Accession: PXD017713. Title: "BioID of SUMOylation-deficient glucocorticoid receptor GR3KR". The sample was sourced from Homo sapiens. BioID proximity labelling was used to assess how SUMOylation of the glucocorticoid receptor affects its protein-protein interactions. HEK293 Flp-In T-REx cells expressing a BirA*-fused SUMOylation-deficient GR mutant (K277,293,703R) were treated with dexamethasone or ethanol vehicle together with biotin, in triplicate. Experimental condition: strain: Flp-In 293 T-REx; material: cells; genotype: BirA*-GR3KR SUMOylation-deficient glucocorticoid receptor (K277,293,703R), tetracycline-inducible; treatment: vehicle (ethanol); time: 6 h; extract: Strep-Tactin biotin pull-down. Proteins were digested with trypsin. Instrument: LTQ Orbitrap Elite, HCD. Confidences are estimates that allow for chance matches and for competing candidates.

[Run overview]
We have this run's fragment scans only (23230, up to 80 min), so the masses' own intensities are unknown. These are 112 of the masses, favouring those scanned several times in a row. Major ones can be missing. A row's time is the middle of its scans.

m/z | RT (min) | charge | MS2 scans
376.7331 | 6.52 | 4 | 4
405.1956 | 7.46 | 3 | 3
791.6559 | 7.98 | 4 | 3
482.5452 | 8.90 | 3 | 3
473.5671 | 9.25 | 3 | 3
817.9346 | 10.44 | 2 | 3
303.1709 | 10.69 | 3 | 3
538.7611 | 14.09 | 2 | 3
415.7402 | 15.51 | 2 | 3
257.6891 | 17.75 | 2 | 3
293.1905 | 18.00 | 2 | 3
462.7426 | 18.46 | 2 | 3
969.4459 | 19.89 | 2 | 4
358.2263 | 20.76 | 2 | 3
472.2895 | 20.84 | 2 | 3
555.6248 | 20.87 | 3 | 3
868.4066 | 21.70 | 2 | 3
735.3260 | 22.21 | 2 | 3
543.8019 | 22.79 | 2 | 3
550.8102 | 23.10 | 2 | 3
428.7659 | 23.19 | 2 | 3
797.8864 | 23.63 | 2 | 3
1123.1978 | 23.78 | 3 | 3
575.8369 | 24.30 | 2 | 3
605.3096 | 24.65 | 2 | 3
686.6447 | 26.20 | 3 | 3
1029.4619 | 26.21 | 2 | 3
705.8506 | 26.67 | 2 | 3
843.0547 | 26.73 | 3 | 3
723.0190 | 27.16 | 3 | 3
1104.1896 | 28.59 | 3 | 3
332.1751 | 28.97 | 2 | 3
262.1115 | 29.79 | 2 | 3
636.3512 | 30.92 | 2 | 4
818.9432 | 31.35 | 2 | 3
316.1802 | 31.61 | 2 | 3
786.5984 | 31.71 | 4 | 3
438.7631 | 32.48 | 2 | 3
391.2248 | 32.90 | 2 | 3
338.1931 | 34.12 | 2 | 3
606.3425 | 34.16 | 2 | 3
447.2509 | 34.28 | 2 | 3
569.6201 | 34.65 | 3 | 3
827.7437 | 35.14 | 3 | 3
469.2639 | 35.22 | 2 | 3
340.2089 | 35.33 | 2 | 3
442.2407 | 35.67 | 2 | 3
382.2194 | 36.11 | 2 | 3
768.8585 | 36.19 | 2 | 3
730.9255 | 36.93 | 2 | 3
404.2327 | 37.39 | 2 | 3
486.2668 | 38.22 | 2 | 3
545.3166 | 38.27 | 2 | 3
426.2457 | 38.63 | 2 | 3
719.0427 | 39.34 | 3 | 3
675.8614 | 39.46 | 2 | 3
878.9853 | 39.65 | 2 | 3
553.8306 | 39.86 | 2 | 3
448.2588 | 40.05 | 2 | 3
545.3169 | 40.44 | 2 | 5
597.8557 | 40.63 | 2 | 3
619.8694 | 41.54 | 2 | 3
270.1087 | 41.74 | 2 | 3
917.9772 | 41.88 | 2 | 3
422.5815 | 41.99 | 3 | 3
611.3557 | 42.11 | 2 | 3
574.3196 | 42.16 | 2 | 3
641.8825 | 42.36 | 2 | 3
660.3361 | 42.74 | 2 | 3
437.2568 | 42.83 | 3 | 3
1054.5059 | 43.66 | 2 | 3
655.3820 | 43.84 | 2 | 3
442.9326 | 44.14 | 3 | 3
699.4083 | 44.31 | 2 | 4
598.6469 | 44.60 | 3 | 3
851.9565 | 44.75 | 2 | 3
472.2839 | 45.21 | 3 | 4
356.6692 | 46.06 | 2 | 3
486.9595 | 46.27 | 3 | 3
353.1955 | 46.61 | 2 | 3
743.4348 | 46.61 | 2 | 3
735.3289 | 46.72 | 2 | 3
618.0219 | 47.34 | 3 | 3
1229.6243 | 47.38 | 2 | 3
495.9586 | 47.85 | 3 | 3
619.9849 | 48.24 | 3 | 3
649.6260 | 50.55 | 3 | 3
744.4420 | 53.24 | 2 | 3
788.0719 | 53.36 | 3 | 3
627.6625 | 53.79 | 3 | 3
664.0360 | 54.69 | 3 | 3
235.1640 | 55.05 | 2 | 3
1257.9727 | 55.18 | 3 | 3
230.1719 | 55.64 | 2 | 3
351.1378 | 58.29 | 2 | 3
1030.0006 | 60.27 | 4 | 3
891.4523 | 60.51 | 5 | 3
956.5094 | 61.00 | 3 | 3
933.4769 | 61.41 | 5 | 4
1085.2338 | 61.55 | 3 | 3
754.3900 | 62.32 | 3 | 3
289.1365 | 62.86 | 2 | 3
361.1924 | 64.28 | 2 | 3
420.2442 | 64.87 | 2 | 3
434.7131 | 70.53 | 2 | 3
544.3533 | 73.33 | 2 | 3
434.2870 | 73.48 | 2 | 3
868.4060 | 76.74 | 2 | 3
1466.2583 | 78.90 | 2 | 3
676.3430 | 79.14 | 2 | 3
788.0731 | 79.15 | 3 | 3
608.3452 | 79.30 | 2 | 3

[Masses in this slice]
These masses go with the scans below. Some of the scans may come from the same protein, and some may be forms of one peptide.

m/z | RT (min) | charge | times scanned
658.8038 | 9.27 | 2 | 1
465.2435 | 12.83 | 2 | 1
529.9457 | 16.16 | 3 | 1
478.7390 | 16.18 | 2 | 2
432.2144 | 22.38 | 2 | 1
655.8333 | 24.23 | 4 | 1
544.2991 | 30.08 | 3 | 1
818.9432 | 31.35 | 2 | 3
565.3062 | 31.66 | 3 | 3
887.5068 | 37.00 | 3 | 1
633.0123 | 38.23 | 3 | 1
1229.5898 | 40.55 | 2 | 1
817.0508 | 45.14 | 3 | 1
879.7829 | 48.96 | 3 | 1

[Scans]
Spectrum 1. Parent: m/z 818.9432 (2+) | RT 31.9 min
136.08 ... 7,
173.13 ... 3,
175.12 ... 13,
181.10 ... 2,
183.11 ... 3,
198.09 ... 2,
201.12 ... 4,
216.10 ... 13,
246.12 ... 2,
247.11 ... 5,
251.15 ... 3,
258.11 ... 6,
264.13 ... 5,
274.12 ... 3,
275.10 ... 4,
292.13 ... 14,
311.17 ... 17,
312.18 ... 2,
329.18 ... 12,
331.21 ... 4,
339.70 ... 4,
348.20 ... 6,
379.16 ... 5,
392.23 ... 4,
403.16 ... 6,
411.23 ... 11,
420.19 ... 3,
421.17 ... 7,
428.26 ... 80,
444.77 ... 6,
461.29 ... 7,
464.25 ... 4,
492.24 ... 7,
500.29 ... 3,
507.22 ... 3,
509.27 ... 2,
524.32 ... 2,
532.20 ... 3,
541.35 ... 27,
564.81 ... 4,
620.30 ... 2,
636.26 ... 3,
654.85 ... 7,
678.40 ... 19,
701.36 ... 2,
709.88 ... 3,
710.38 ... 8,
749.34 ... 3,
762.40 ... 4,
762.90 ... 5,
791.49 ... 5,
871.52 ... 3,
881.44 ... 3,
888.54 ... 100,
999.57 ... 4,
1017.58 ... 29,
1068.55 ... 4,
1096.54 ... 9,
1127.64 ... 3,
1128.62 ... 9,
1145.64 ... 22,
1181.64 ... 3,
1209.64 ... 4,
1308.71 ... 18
Identified fragments: y1 = 175.12, y3 = 331.21, y4 = 428.26, y5 = 541.35, y6 = 678.40, y7 = 791.49, y8 = 888.54, y8++ = 444.77, y9 = 1017.58, y10 = 1145.64, y11 = 1308.71, y11++ = 654.85, y13++ = 762.40, b2 = 201.12, b3 = 329.18, b4 = 492.24, b5 = 620.30, b6 = 749.34, b9 = 1096.54, y4-NH3 = 411.23, y5-NH3 = 524.32, y8-NH3 = 871.52, y9-H2O = 999.57, y9-H2O++ = 500.29, y10-H2O = 1127.64, y10-NH3 = 1128.62, y10-NH3++ = 564.81, y12-H2O++ = 709.88, y12-NH3++ = 710.38, b2-H2O = 183.11, b3-H2O = 311.17, a2 = 173.13, a4 = 464.25, a9 = 1068.55, int. SQ-H2O = 198.09, int. SQ = 216.10, int. LH = 251.15, int. QE = 258.11, int. QY-CO = 264.13, int. QY = 292.13, int. PLH = 348.20, int. SQY = 379.16, int. YQE-H2O = 403.16, int. QYQ = 420.19, int. YQE = 421.17, int. PLHL = 461.29, int. SQYQ = 507.22, Y immonium = 136.08, y13++ 13C = 762.90
Ranked matches:
1. LSQYQEPLHLPGVR (confident, 99%)

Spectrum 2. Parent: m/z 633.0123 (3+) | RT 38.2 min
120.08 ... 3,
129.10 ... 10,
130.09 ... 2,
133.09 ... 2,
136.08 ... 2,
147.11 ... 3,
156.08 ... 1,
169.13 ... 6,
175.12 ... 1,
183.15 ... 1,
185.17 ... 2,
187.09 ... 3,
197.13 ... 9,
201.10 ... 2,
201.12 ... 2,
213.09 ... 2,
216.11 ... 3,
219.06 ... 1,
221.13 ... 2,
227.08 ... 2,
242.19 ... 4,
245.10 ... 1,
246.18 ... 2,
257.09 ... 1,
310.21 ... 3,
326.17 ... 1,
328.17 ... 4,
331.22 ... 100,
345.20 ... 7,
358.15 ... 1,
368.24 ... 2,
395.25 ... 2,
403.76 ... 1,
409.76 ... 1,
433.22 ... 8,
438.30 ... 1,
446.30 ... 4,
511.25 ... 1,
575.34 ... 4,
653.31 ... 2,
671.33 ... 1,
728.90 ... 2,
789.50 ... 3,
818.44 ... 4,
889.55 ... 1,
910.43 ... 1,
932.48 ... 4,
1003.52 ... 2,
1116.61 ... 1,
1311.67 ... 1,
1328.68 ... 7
Identified fragments: y1 = 147.11, y2 = 246.18, y4 = 446.30, y6 = 818.44, y7 = 932.48, y8 = 1003.52, y9 = 1116.61, y11 = 1328.68, y12++ = 728.90, b3 = 328.17, y1-H2O = 129.10, y1-NH3 = 130.09, a2 = 201.10
Ranked matches:
1. MPVIKPDIANWE[Carbamidomethyl]LSVK (tentative, 60%)

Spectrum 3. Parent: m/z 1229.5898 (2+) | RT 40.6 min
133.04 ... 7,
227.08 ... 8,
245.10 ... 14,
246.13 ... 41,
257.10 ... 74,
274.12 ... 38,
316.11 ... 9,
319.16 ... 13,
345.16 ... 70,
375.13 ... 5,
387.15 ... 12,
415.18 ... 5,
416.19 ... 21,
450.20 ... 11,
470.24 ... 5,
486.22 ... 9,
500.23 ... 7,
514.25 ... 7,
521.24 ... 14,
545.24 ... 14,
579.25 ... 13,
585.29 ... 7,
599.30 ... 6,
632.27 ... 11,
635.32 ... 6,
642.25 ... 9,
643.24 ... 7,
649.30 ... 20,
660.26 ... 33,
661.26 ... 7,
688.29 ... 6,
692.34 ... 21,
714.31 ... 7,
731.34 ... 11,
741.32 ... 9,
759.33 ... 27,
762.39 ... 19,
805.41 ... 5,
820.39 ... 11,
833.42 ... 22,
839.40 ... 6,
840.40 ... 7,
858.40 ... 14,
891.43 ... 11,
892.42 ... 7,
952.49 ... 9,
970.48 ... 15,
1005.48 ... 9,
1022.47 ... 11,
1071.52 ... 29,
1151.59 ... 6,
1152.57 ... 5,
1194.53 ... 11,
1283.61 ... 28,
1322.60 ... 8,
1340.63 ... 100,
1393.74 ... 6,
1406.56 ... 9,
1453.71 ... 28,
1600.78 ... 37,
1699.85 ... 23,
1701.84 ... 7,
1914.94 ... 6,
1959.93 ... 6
Identified fragments: y3 = 319.16, y4 = 450.20, y5 = 521.24, y6 = 649.30, y7 = 762.39, y8 = 833.42, y9 = 970.48, y10 = 1071.52, y12 = 1283.61, y13 = 1340.63, y14 = 1453.71, y15 = 1600.78, y16 = 1699.85, b2 = 274.12, b3 = 345.16, b4 = 416.19, b5 = 545.24, b6 = 660.26, b7 = 759.33, b8 = 858.40, b9 = 1005.48, y6-NH3 = 632.27, y13-H2O = 1322.60, b6-H2O = 642.25, b7-H2O = 741.32, b8-H2O = 840.40, a1 = 133.04, a2 = 246.13, int. AED = 316.11, int. AMGD = 375.13, int. AAED = 387.15, int. AEDV = 415.18, int. PDTHAI = 635.32
Ranked matches:
1. C[Carbamidomethyl]LAAEDVVFIGPDTHAIQAMGDK (confident, 99%)

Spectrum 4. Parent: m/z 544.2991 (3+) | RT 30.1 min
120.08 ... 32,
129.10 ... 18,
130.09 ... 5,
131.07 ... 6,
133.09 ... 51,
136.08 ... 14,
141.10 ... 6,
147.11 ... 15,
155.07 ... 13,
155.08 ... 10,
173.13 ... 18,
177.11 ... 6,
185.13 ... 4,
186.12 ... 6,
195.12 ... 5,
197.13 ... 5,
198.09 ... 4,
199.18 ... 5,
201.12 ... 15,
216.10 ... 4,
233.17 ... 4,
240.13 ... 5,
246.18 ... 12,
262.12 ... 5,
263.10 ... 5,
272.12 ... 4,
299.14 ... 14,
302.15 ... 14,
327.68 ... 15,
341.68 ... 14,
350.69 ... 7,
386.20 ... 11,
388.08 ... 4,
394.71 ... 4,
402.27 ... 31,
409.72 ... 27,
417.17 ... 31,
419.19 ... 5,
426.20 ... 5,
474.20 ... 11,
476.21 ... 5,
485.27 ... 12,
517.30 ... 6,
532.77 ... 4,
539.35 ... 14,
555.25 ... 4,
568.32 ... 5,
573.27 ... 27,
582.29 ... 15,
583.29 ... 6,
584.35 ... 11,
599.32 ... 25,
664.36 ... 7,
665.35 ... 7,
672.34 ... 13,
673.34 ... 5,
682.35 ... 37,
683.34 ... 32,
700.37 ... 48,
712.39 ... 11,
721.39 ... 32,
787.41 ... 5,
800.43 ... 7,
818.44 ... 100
Identified fragments: y1 = 147.11, y2 = 246.18, y3++ = 173.13, y4 = 402.27, y5 = 517.30, y6 = 664.36, y7 = 721.39, y8 = 818.44, y8++ = 409.72, b1 = 186.12, b3 = 386.20, b4 = 485.27, b5 = 599.32, b6 = 700.37, b6++ = 350.69, y1-H2O = 129.10, y1-NH3 = 130.09, y8-H2O = 800.43, b2-NH3 = 240.13, b2-H2O++ = 120.08, b5-NH3 = 582.29, b6-H2O = 682.35, b6-NH3 = 683.34, b6-H2O++ = 341.68, int. PG = 155.08, int. NT-H2O = 198.09, int. NT = 216.10, int. FD = 263.10, int. DGV = 272.12, int. PGF = 302.15, int. PGFD = 417.17, int. PGFDG = 474.20, int. PGFDGV = 573.27
Ranked matches:
1. [Carbamidomethyl]-KAEVNTIPGFDGVVK (fairly confident, 90%)

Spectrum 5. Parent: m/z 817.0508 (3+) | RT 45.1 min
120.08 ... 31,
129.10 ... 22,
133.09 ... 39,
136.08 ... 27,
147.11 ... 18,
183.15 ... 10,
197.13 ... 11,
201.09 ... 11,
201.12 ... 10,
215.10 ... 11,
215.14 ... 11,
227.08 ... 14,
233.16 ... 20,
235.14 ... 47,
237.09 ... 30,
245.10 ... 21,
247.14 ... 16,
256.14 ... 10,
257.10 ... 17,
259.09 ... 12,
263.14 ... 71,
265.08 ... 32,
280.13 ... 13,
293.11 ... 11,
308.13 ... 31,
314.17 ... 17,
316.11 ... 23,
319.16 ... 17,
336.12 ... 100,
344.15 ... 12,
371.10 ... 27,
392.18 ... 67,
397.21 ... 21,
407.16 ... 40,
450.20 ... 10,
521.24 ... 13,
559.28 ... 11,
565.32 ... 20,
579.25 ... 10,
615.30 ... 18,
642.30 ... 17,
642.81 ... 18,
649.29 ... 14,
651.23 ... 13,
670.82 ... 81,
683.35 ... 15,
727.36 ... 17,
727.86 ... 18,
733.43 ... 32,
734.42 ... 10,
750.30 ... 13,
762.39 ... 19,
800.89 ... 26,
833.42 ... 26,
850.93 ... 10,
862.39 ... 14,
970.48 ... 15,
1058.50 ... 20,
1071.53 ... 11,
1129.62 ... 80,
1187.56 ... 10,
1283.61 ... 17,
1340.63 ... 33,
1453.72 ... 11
Relative to scan 3, this peptide measures about 9.03 Da lighter. Recurring here: that scan's y6, y7, y8, y9, y10, y12, y13 and y14. Moved by the same mass: scan 3's b2 to 265.08, b3 to 336.12, b4 to 407.16, b6 to 651.23, b7 to 750.30.
Identified fragments: y1 = 147.11, y3 = 319.16, y4 = 450.20, y5 = 521.24, y6 = 649.29, y7 = 762.39, y8 = 833.42, y9 = 970.48, y10 = 1071.53, y12 = 1283.61, y12++ = 642.30, y13 = 1340.63, y13++ = 670.82, y14 = 1453.72, y14++ = 727.36, y15++ = 800.89, b2 = 265.08, b3 = 336.12, b4 = 407.16, b6 = 651.23, b7 = 750.30, y1-H2O = 129.10, a2 = 237.09, a3 = 308.13, int. AE = 201.09, int. DV = 215.10, int. VF = 247.14, int. DVV = 314.17, int. AED = 316.11, int. EDV = 344.15, F immonium = 120.08, y12++ 13C = 642.81, y14++ 13C = 727.86
Ranked matches:
1. C[Trioxidation]LAAEDVVFIGPDTHAIQAMGDK (fairly confident, 90%)

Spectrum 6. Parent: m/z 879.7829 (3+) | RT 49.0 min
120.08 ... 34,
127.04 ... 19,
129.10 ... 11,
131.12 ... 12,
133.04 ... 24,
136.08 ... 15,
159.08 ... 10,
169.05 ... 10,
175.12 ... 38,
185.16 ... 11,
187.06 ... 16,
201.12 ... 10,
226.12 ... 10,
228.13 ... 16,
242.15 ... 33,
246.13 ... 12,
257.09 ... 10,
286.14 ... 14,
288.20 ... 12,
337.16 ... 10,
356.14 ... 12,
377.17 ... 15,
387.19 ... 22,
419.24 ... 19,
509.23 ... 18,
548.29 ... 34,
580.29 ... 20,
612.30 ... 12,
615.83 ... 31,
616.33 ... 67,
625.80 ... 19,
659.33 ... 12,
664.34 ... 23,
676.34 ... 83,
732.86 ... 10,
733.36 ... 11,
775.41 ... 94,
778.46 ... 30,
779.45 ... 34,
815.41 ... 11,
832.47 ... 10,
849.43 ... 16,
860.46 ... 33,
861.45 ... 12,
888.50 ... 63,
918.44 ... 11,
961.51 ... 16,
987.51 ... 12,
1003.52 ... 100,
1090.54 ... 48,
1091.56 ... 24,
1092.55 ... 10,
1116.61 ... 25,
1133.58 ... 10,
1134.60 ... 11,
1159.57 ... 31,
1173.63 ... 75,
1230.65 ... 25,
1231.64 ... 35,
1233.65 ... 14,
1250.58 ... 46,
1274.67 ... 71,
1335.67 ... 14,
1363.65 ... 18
Identified fragments: y1 = 175.12, y2 = 288.20, y3 = 419.24, y4 = 548.29, y5 = 676.34, y6 = 775.41, y7 = 888.50, y8 = 1003.52, y9 = 1116.61, y10 = 1173.63, y11 = 1274.67, y17++ = 987.51, b2 = 242.15, b5 = 664.34, b7 = 860.46, b8 = 961.51, b9 = 1090.54, b10 = 1250.58, b10++ = 625.80, b11 = 1363.65, b12++ = 732.86, a7 = 832.47, a11 = 1335.67, int. TG = 159.08, int. VT = 201.12, int. QV = 228.13, int. GLD = 286.14, int. TGLD = 387.19, C(cam) immonium = 133.04, b12++ 13C = 733.36
Ranked matches:
1. LQVEH[Carbamidomethyl]PVTEC[Carbamidomethyl]ITGLDLVQEMIR (leaning, 65%)
2. LQVE[Carbamidomethyl]HPVTEC[Carbamidomethyl]ITGLDLVQEMIR (doubtful, 5%)
The fragments leave the site open.

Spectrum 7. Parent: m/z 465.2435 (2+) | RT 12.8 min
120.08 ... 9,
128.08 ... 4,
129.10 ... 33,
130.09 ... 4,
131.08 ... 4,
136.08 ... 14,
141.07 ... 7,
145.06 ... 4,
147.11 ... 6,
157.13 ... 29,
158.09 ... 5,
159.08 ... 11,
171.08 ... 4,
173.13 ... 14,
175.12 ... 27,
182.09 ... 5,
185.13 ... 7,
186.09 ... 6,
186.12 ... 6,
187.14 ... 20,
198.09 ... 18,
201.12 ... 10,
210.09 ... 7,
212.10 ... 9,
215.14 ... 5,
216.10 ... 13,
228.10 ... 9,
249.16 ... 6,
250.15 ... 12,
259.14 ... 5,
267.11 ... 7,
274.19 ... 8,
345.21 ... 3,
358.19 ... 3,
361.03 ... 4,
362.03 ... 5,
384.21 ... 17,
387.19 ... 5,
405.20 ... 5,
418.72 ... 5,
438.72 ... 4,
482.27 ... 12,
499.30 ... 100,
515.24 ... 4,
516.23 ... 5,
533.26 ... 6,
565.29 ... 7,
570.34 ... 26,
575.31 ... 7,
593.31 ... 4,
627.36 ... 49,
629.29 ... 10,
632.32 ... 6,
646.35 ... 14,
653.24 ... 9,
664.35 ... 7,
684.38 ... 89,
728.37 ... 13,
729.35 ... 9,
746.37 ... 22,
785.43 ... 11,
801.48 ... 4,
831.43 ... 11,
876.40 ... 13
Identified fragments: y1 = 175.12, y4 = 499.30, y5 = 570.34, y6 = 627.36, y7 = 684.38, y8 = 785.43, b2 = 145.06, y1-NH3 = 158.09, y4-NH3 = 482.27, y8-H2O++ = 384.21, b3-H2O = 228.10, int. TG-CO = 131.08, int. TG-H2O = 141.07, int. TG = 159.08, int. GGA = 186.09, int. TGG-H2O = 198.09, int. PN = 212.10, int. TGG = 216.10
Ranked matches:
1. GSTGGAPNLR (confident, 99%)

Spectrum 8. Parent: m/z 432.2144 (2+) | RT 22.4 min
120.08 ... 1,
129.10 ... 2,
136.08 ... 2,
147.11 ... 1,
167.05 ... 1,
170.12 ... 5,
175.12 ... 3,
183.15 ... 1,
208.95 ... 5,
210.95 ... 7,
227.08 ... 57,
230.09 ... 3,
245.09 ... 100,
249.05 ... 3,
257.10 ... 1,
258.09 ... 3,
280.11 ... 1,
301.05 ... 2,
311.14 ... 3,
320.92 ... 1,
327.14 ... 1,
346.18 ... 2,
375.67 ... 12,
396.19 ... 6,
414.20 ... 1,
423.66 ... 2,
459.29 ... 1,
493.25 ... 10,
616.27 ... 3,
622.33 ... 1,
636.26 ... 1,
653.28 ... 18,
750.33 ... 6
Identified fragments: y1 = 175.12, y3 = 346.18, y4 = 493.25, y5 = 653.28, y5++ = 327.14, y6 = 750.33, y6++ = 375.67, y5-NH3 = 636.26, a2 = 183.15, F immonium = 120.08
Ranked matches:
1. LPC[Carbamidomethyl]FNGR (confident, 99%)

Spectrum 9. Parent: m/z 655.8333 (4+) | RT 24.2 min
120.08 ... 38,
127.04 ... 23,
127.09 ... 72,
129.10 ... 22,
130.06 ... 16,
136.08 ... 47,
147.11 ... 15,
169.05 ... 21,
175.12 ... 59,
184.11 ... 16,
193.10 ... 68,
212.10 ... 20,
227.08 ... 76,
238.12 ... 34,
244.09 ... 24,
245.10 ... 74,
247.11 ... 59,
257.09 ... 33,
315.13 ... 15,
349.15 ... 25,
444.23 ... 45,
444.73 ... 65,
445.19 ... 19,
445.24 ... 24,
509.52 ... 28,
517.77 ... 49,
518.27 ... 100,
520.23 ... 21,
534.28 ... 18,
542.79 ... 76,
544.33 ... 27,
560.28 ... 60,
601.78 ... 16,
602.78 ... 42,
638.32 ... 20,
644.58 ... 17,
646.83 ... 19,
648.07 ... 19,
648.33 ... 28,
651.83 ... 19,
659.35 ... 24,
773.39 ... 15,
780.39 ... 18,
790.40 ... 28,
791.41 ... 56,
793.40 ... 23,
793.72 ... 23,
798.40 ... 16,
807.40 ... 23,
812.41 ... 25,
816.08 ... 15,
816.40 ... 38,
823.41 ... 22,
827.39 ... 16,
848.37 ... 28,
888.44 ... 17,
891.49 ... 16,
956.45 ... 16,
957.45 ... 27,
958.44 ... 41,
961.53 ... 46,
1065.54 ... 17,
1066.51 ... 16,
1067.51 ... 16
Identified fragments: -
Ranked matches: not identified

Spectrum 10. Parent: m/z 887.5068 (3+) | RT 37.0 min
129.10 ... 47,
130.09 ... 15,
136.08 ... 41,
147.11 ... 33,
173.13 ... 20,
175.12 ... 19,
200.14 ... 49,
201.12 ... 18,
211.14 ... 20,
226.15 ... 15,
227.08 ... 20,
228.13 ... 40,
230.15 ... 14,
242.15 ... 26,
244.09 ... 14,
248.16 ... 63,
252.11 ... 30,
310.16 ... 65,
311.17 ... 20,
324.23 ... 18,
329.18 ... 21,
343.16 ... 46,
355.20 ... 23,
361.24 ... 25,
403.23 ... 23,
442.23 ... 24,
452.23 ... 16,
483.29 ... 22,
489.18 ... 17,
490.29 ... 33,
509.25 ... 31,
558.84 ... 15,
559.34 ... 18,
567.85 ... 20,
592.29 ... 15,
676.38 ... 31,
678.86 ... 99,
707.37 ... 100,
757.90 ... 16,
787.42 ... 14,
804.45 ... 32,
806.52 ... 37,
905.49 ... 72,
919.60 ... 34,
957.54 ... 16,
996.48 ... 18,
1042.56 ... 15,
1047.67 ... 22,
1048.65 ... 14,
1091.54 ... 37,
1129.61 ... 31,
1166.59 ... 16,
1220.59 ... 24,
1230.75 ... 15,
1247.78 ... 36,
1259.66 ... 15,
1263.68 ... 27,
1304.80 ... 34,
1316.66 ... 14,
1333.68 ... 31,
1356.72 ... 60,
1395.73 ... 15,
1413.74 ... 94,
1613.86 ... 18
Identified fragments: y1 = 147.11, y2 = 248.16, y3 = 361.24, y4 = 490.29, y6 = 676.38, y7 = 804.45, y8 = 905.49, y9 = 1259.66, y10 = 1356.72, y10++ = 678.86, y11 = 1413.74, y11++ = 707.37, y13 = 1613.86, b2 = 226.15, b3 = 355.20, b4 = 483.29, b4++ = 242.15, b7 = 806.52, b8 = 919.60, b9 = 1047.67, b10++ = 567.85, b11 = 1247.78, b12 = 1304.80, y1-H2O = 129.10, y1-NH3 = 130.09, y2-H2O = 230.15, y7-NH3 = 787.42, y11-H2O = 1395.73, b10-H2O++ = 558.84, b10-NH3++ = 559.34, b11-NH3 = 1230.75, int. SL-CO = 173.13, int. SL = 201.12, int. PL = 211.14, int. PLI = 324.23, int. LQS = 329.18, int. PK[Biotin] = 452.23, int. GPK[Biotin] = 509.25
Ranked matches:
1. KPEKPLILQSLGPK[Biotin]TQSVEITK (fairly confident, 90%)

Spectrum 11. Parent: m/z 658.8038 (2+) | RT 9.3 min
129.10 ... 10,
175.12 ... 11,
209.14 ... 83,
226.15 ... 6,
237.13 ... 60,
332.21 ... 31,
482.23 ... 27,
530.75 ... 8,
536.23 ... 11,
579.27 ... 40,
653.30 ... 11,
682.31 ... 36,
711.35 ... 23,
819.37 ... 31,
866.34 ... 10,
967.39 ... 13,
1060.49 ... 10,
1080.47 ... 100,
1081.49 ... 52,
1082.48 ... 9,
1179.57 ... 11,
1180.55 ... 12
Identified fragments: y1 = 175.12, y4 = 536.23, y8 = 866.34, y9 = 967.39, y10 = 1080.47, b2 = 237.13, b3-H2O = 332.21, a2 = 209.14
Ranked matches:
1. HVLTGSADNSC[Carbamidomethyl]R (confident, 99%)

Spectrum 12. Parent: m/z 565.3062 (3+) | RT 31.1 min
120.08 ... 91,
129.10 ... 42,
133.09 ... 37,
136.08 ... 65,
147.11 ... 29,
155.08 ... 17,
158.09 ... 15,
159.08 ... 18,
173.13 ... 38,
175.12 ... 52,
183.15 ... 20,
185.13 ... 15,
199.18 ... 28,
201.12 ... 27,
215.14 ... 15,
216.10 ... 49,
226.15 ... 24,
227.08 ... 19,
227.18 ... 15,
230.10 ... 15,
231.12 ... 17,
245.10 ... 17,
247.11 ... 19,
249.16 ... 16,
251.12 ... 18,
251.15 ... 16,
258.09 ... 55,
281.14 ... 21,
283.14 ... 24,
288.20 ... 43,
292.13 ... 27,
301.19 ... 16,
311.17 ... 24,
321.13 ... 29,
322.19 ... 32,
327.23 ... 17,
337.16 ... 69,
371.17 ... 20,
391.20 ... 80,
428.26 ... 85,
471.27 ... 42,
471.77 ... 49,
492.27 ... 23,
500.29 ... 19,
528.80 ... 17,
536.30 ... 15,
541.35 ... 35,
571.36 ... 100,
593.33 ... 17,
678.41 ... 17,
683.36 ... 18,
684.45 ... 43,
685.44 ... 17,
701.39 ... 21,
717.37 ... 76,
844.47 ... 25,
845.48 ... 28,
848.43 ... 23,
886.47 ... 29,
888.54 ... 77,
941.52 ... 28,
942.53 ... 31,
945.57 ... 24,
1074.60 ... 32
Compared with scan 1, the neutral mass is about 57.02 Da heavier. Shared peaks include scan 1's b2, y1, y4, y5, y6 and y8. Shifted by that mass, divided by the ion's charge: that scan's y9 to 1074.60, y11++ to 683.36.
Identified fragments: y1 = 175.12, y4 = 428.26, y5 = 541.35, y6 = 678.41, y8 = 888.54, y9 = 1074.60, y11++ = 683.36, b2 = 201.12, y1-NH3 = 158.09, y9-H2O++ = 528.80, y10-NH3++ = 593.33, b3-H2O = 311.17, a2 = 173.13, a3 = 301.19, Y immonium = 136.08
Ranked matches:
1. LSQYQE[Carbamidomethyl]PLHLPGVR (leaning, 70%)

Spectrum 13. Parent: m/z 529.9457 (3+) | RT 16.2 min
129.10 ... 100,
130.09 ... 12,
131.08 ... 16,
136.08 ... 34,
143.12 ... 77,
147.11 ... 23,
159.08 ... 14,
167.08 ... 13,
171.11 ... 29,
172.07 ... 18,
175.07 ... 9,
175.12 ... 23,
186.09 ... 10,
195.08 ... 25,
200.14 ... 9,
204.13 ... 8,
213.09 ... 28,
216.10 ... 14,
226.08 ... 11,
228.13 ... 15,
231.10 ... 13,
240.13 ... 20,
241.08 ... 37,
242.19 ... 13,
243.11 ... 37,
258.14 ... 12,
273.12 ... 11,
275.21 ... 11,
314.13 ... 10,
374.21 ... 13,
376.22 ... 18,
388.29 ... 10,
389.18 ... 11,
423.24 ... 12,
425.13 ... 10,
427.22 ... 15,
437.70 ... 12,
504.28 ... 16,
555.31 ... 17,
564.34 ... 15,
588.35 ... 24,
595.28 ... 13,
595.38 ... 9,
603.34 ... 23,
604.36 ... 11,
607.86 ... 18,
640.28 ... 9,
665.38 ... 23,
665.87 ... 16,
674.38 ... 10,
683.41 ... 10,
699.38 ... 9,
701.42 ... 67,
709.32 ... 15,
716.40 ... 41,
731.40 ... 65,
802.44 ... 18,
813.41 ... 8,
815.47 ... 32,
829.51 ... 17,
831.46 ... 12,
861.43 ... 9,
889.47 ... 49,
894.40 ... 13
Identified fragments: y1 = 147.11, y2 = 275.21, y3 = 388.29, y6 = 701.42, y7 = 829.51, y10++ = 564.34, y11++ = 607.86, y1-H2O = 129.10, y1-NH3 = 130.09, y6-H2O = 683.41, b2-H2O = 241.08, a2 = 231.10, int. SAN = 273.12, int. PSE = 314.13, int. PSEL = 427.22, int. PSELK = 555.31
Ranked matches:
1. EEDSANLKPSELKK (confident, 99%)

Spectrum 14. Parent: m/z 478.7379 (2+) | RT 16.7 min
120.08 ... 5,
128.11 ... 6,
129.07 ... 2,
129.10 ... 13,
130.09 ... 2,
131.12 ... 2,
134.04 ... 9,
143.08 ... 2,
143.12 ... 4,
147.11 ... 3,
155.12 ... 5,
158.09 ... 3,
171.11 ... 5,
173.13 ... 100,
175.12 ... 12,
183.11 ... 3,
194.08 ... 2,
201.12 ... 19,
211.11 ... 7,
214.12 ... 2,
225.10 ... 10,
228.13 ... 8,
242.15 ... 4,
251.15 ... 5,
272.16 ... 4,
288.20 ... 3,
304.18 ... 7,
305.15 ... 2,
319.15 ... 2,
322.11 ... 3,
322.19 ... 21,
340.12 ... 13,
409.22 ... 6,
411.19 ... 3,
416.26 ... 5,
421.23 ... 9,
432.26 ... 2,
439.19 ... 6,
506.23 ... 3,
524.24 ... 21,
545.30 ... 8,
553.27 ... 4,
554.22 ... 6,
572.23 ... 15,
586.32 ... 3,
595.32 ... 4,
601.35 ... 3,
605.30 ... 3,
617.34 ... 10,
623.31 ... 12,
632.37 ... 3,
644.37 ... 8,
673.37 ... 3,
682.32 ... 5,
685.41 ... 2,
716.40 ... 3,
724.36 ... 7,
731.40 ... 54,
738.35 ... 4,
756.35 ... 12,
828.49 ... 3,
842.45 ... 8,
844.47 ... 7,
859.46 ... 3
Identified fragments: y1 = 134.04, y5 = 572.23, y7 = 756.35, b2 = 201.12, b3 = 272.16, b7 = 724.36, y5-H2O = 554.22, y7-H2O = 738.35, b2-H2O = 183.11, a2 = 173.13, int. HSD-H2O = 322.11, int. AIH = 322.19, int. HSD = 340.12, int. AIHS = 409.22, int. HSDV = 439.19
Ranked matches:
1. TVAIHSDVD (fairly confident, 95%)

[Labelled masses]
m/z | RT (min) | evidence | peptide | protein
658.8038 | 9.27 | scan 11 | HVLTGSADNSC[Carbamidomethyl]R | EIF3I
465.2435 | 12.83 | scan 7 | GSTGGAPNLR | DVL2
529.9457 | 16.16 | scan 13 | EEDSANLKPSELKK | CD2AP
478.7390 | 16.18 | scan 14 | TVAIHSDVD | PCCA
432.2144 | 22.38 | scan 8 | LPC[Carbamidomethyl]FNGR | DVL2 (or a close relative)
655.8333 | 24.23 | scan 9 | unlabelled | -
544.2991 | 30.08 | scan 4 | [Carbamidomethyl]-KAEVNTIPGFDGVVK | PCCA
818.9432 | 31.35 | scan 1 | LSQYQEPLHLPGVR | PCCA
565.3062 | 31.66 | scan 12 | LSQYQE[Carbamidomethyl]PLHLPGVR (uncertain) | PCCA, if the peptide is right
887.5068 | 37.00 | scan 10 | KPEKPLILQSLGPK[Biotin]TQSVEITK | CD2AP
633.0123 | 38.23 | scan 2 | MPVIKPDIANWE[Carbamidomethyl]LSVK (uncertain) | PCCA, if the peptide is right
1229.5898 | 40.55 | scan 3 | C[Carbamidomethyl]LAAEDVVFIGPDTHAIQAMGDK | PCCA
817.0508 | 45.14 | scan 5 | C[Trioxidation]LAAEDVVFIGPDTHAIQAMGDK | PCCA
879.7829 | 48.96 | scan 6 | LQVEH[Carbamidomethyl]PVTEC[Carbamidomethyl]ITGLDLVQEMIR (uncertain) | PCCA, if the peptide is right

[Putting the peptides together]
- Scans 1, 3, 4, 5 and 14: 4 peptides of Propionyl-CoA carboxylase alpha chain, mitochondrial (PCCA, P05165). These scans cover residues 89-97, 155-177, 186-200 and 417-430 of its 728 residues. Scans 2, 6 and 12 may belong here too.
- Scans 7 and 8: 2 peptides of Segment polarity protein dishevelled homolog DVL-2 (DVL2, O14641). These scans cover residues 78-84 and 650-659 of its 736 residues. 1 of the peptides could also come from a close relative.
- Scans 10 and 13: 2 peptides of CD2-associated protein (CD2AP, Q9Y5K6). These scans cover residues 240-261 and 524-537 of its 639 residues.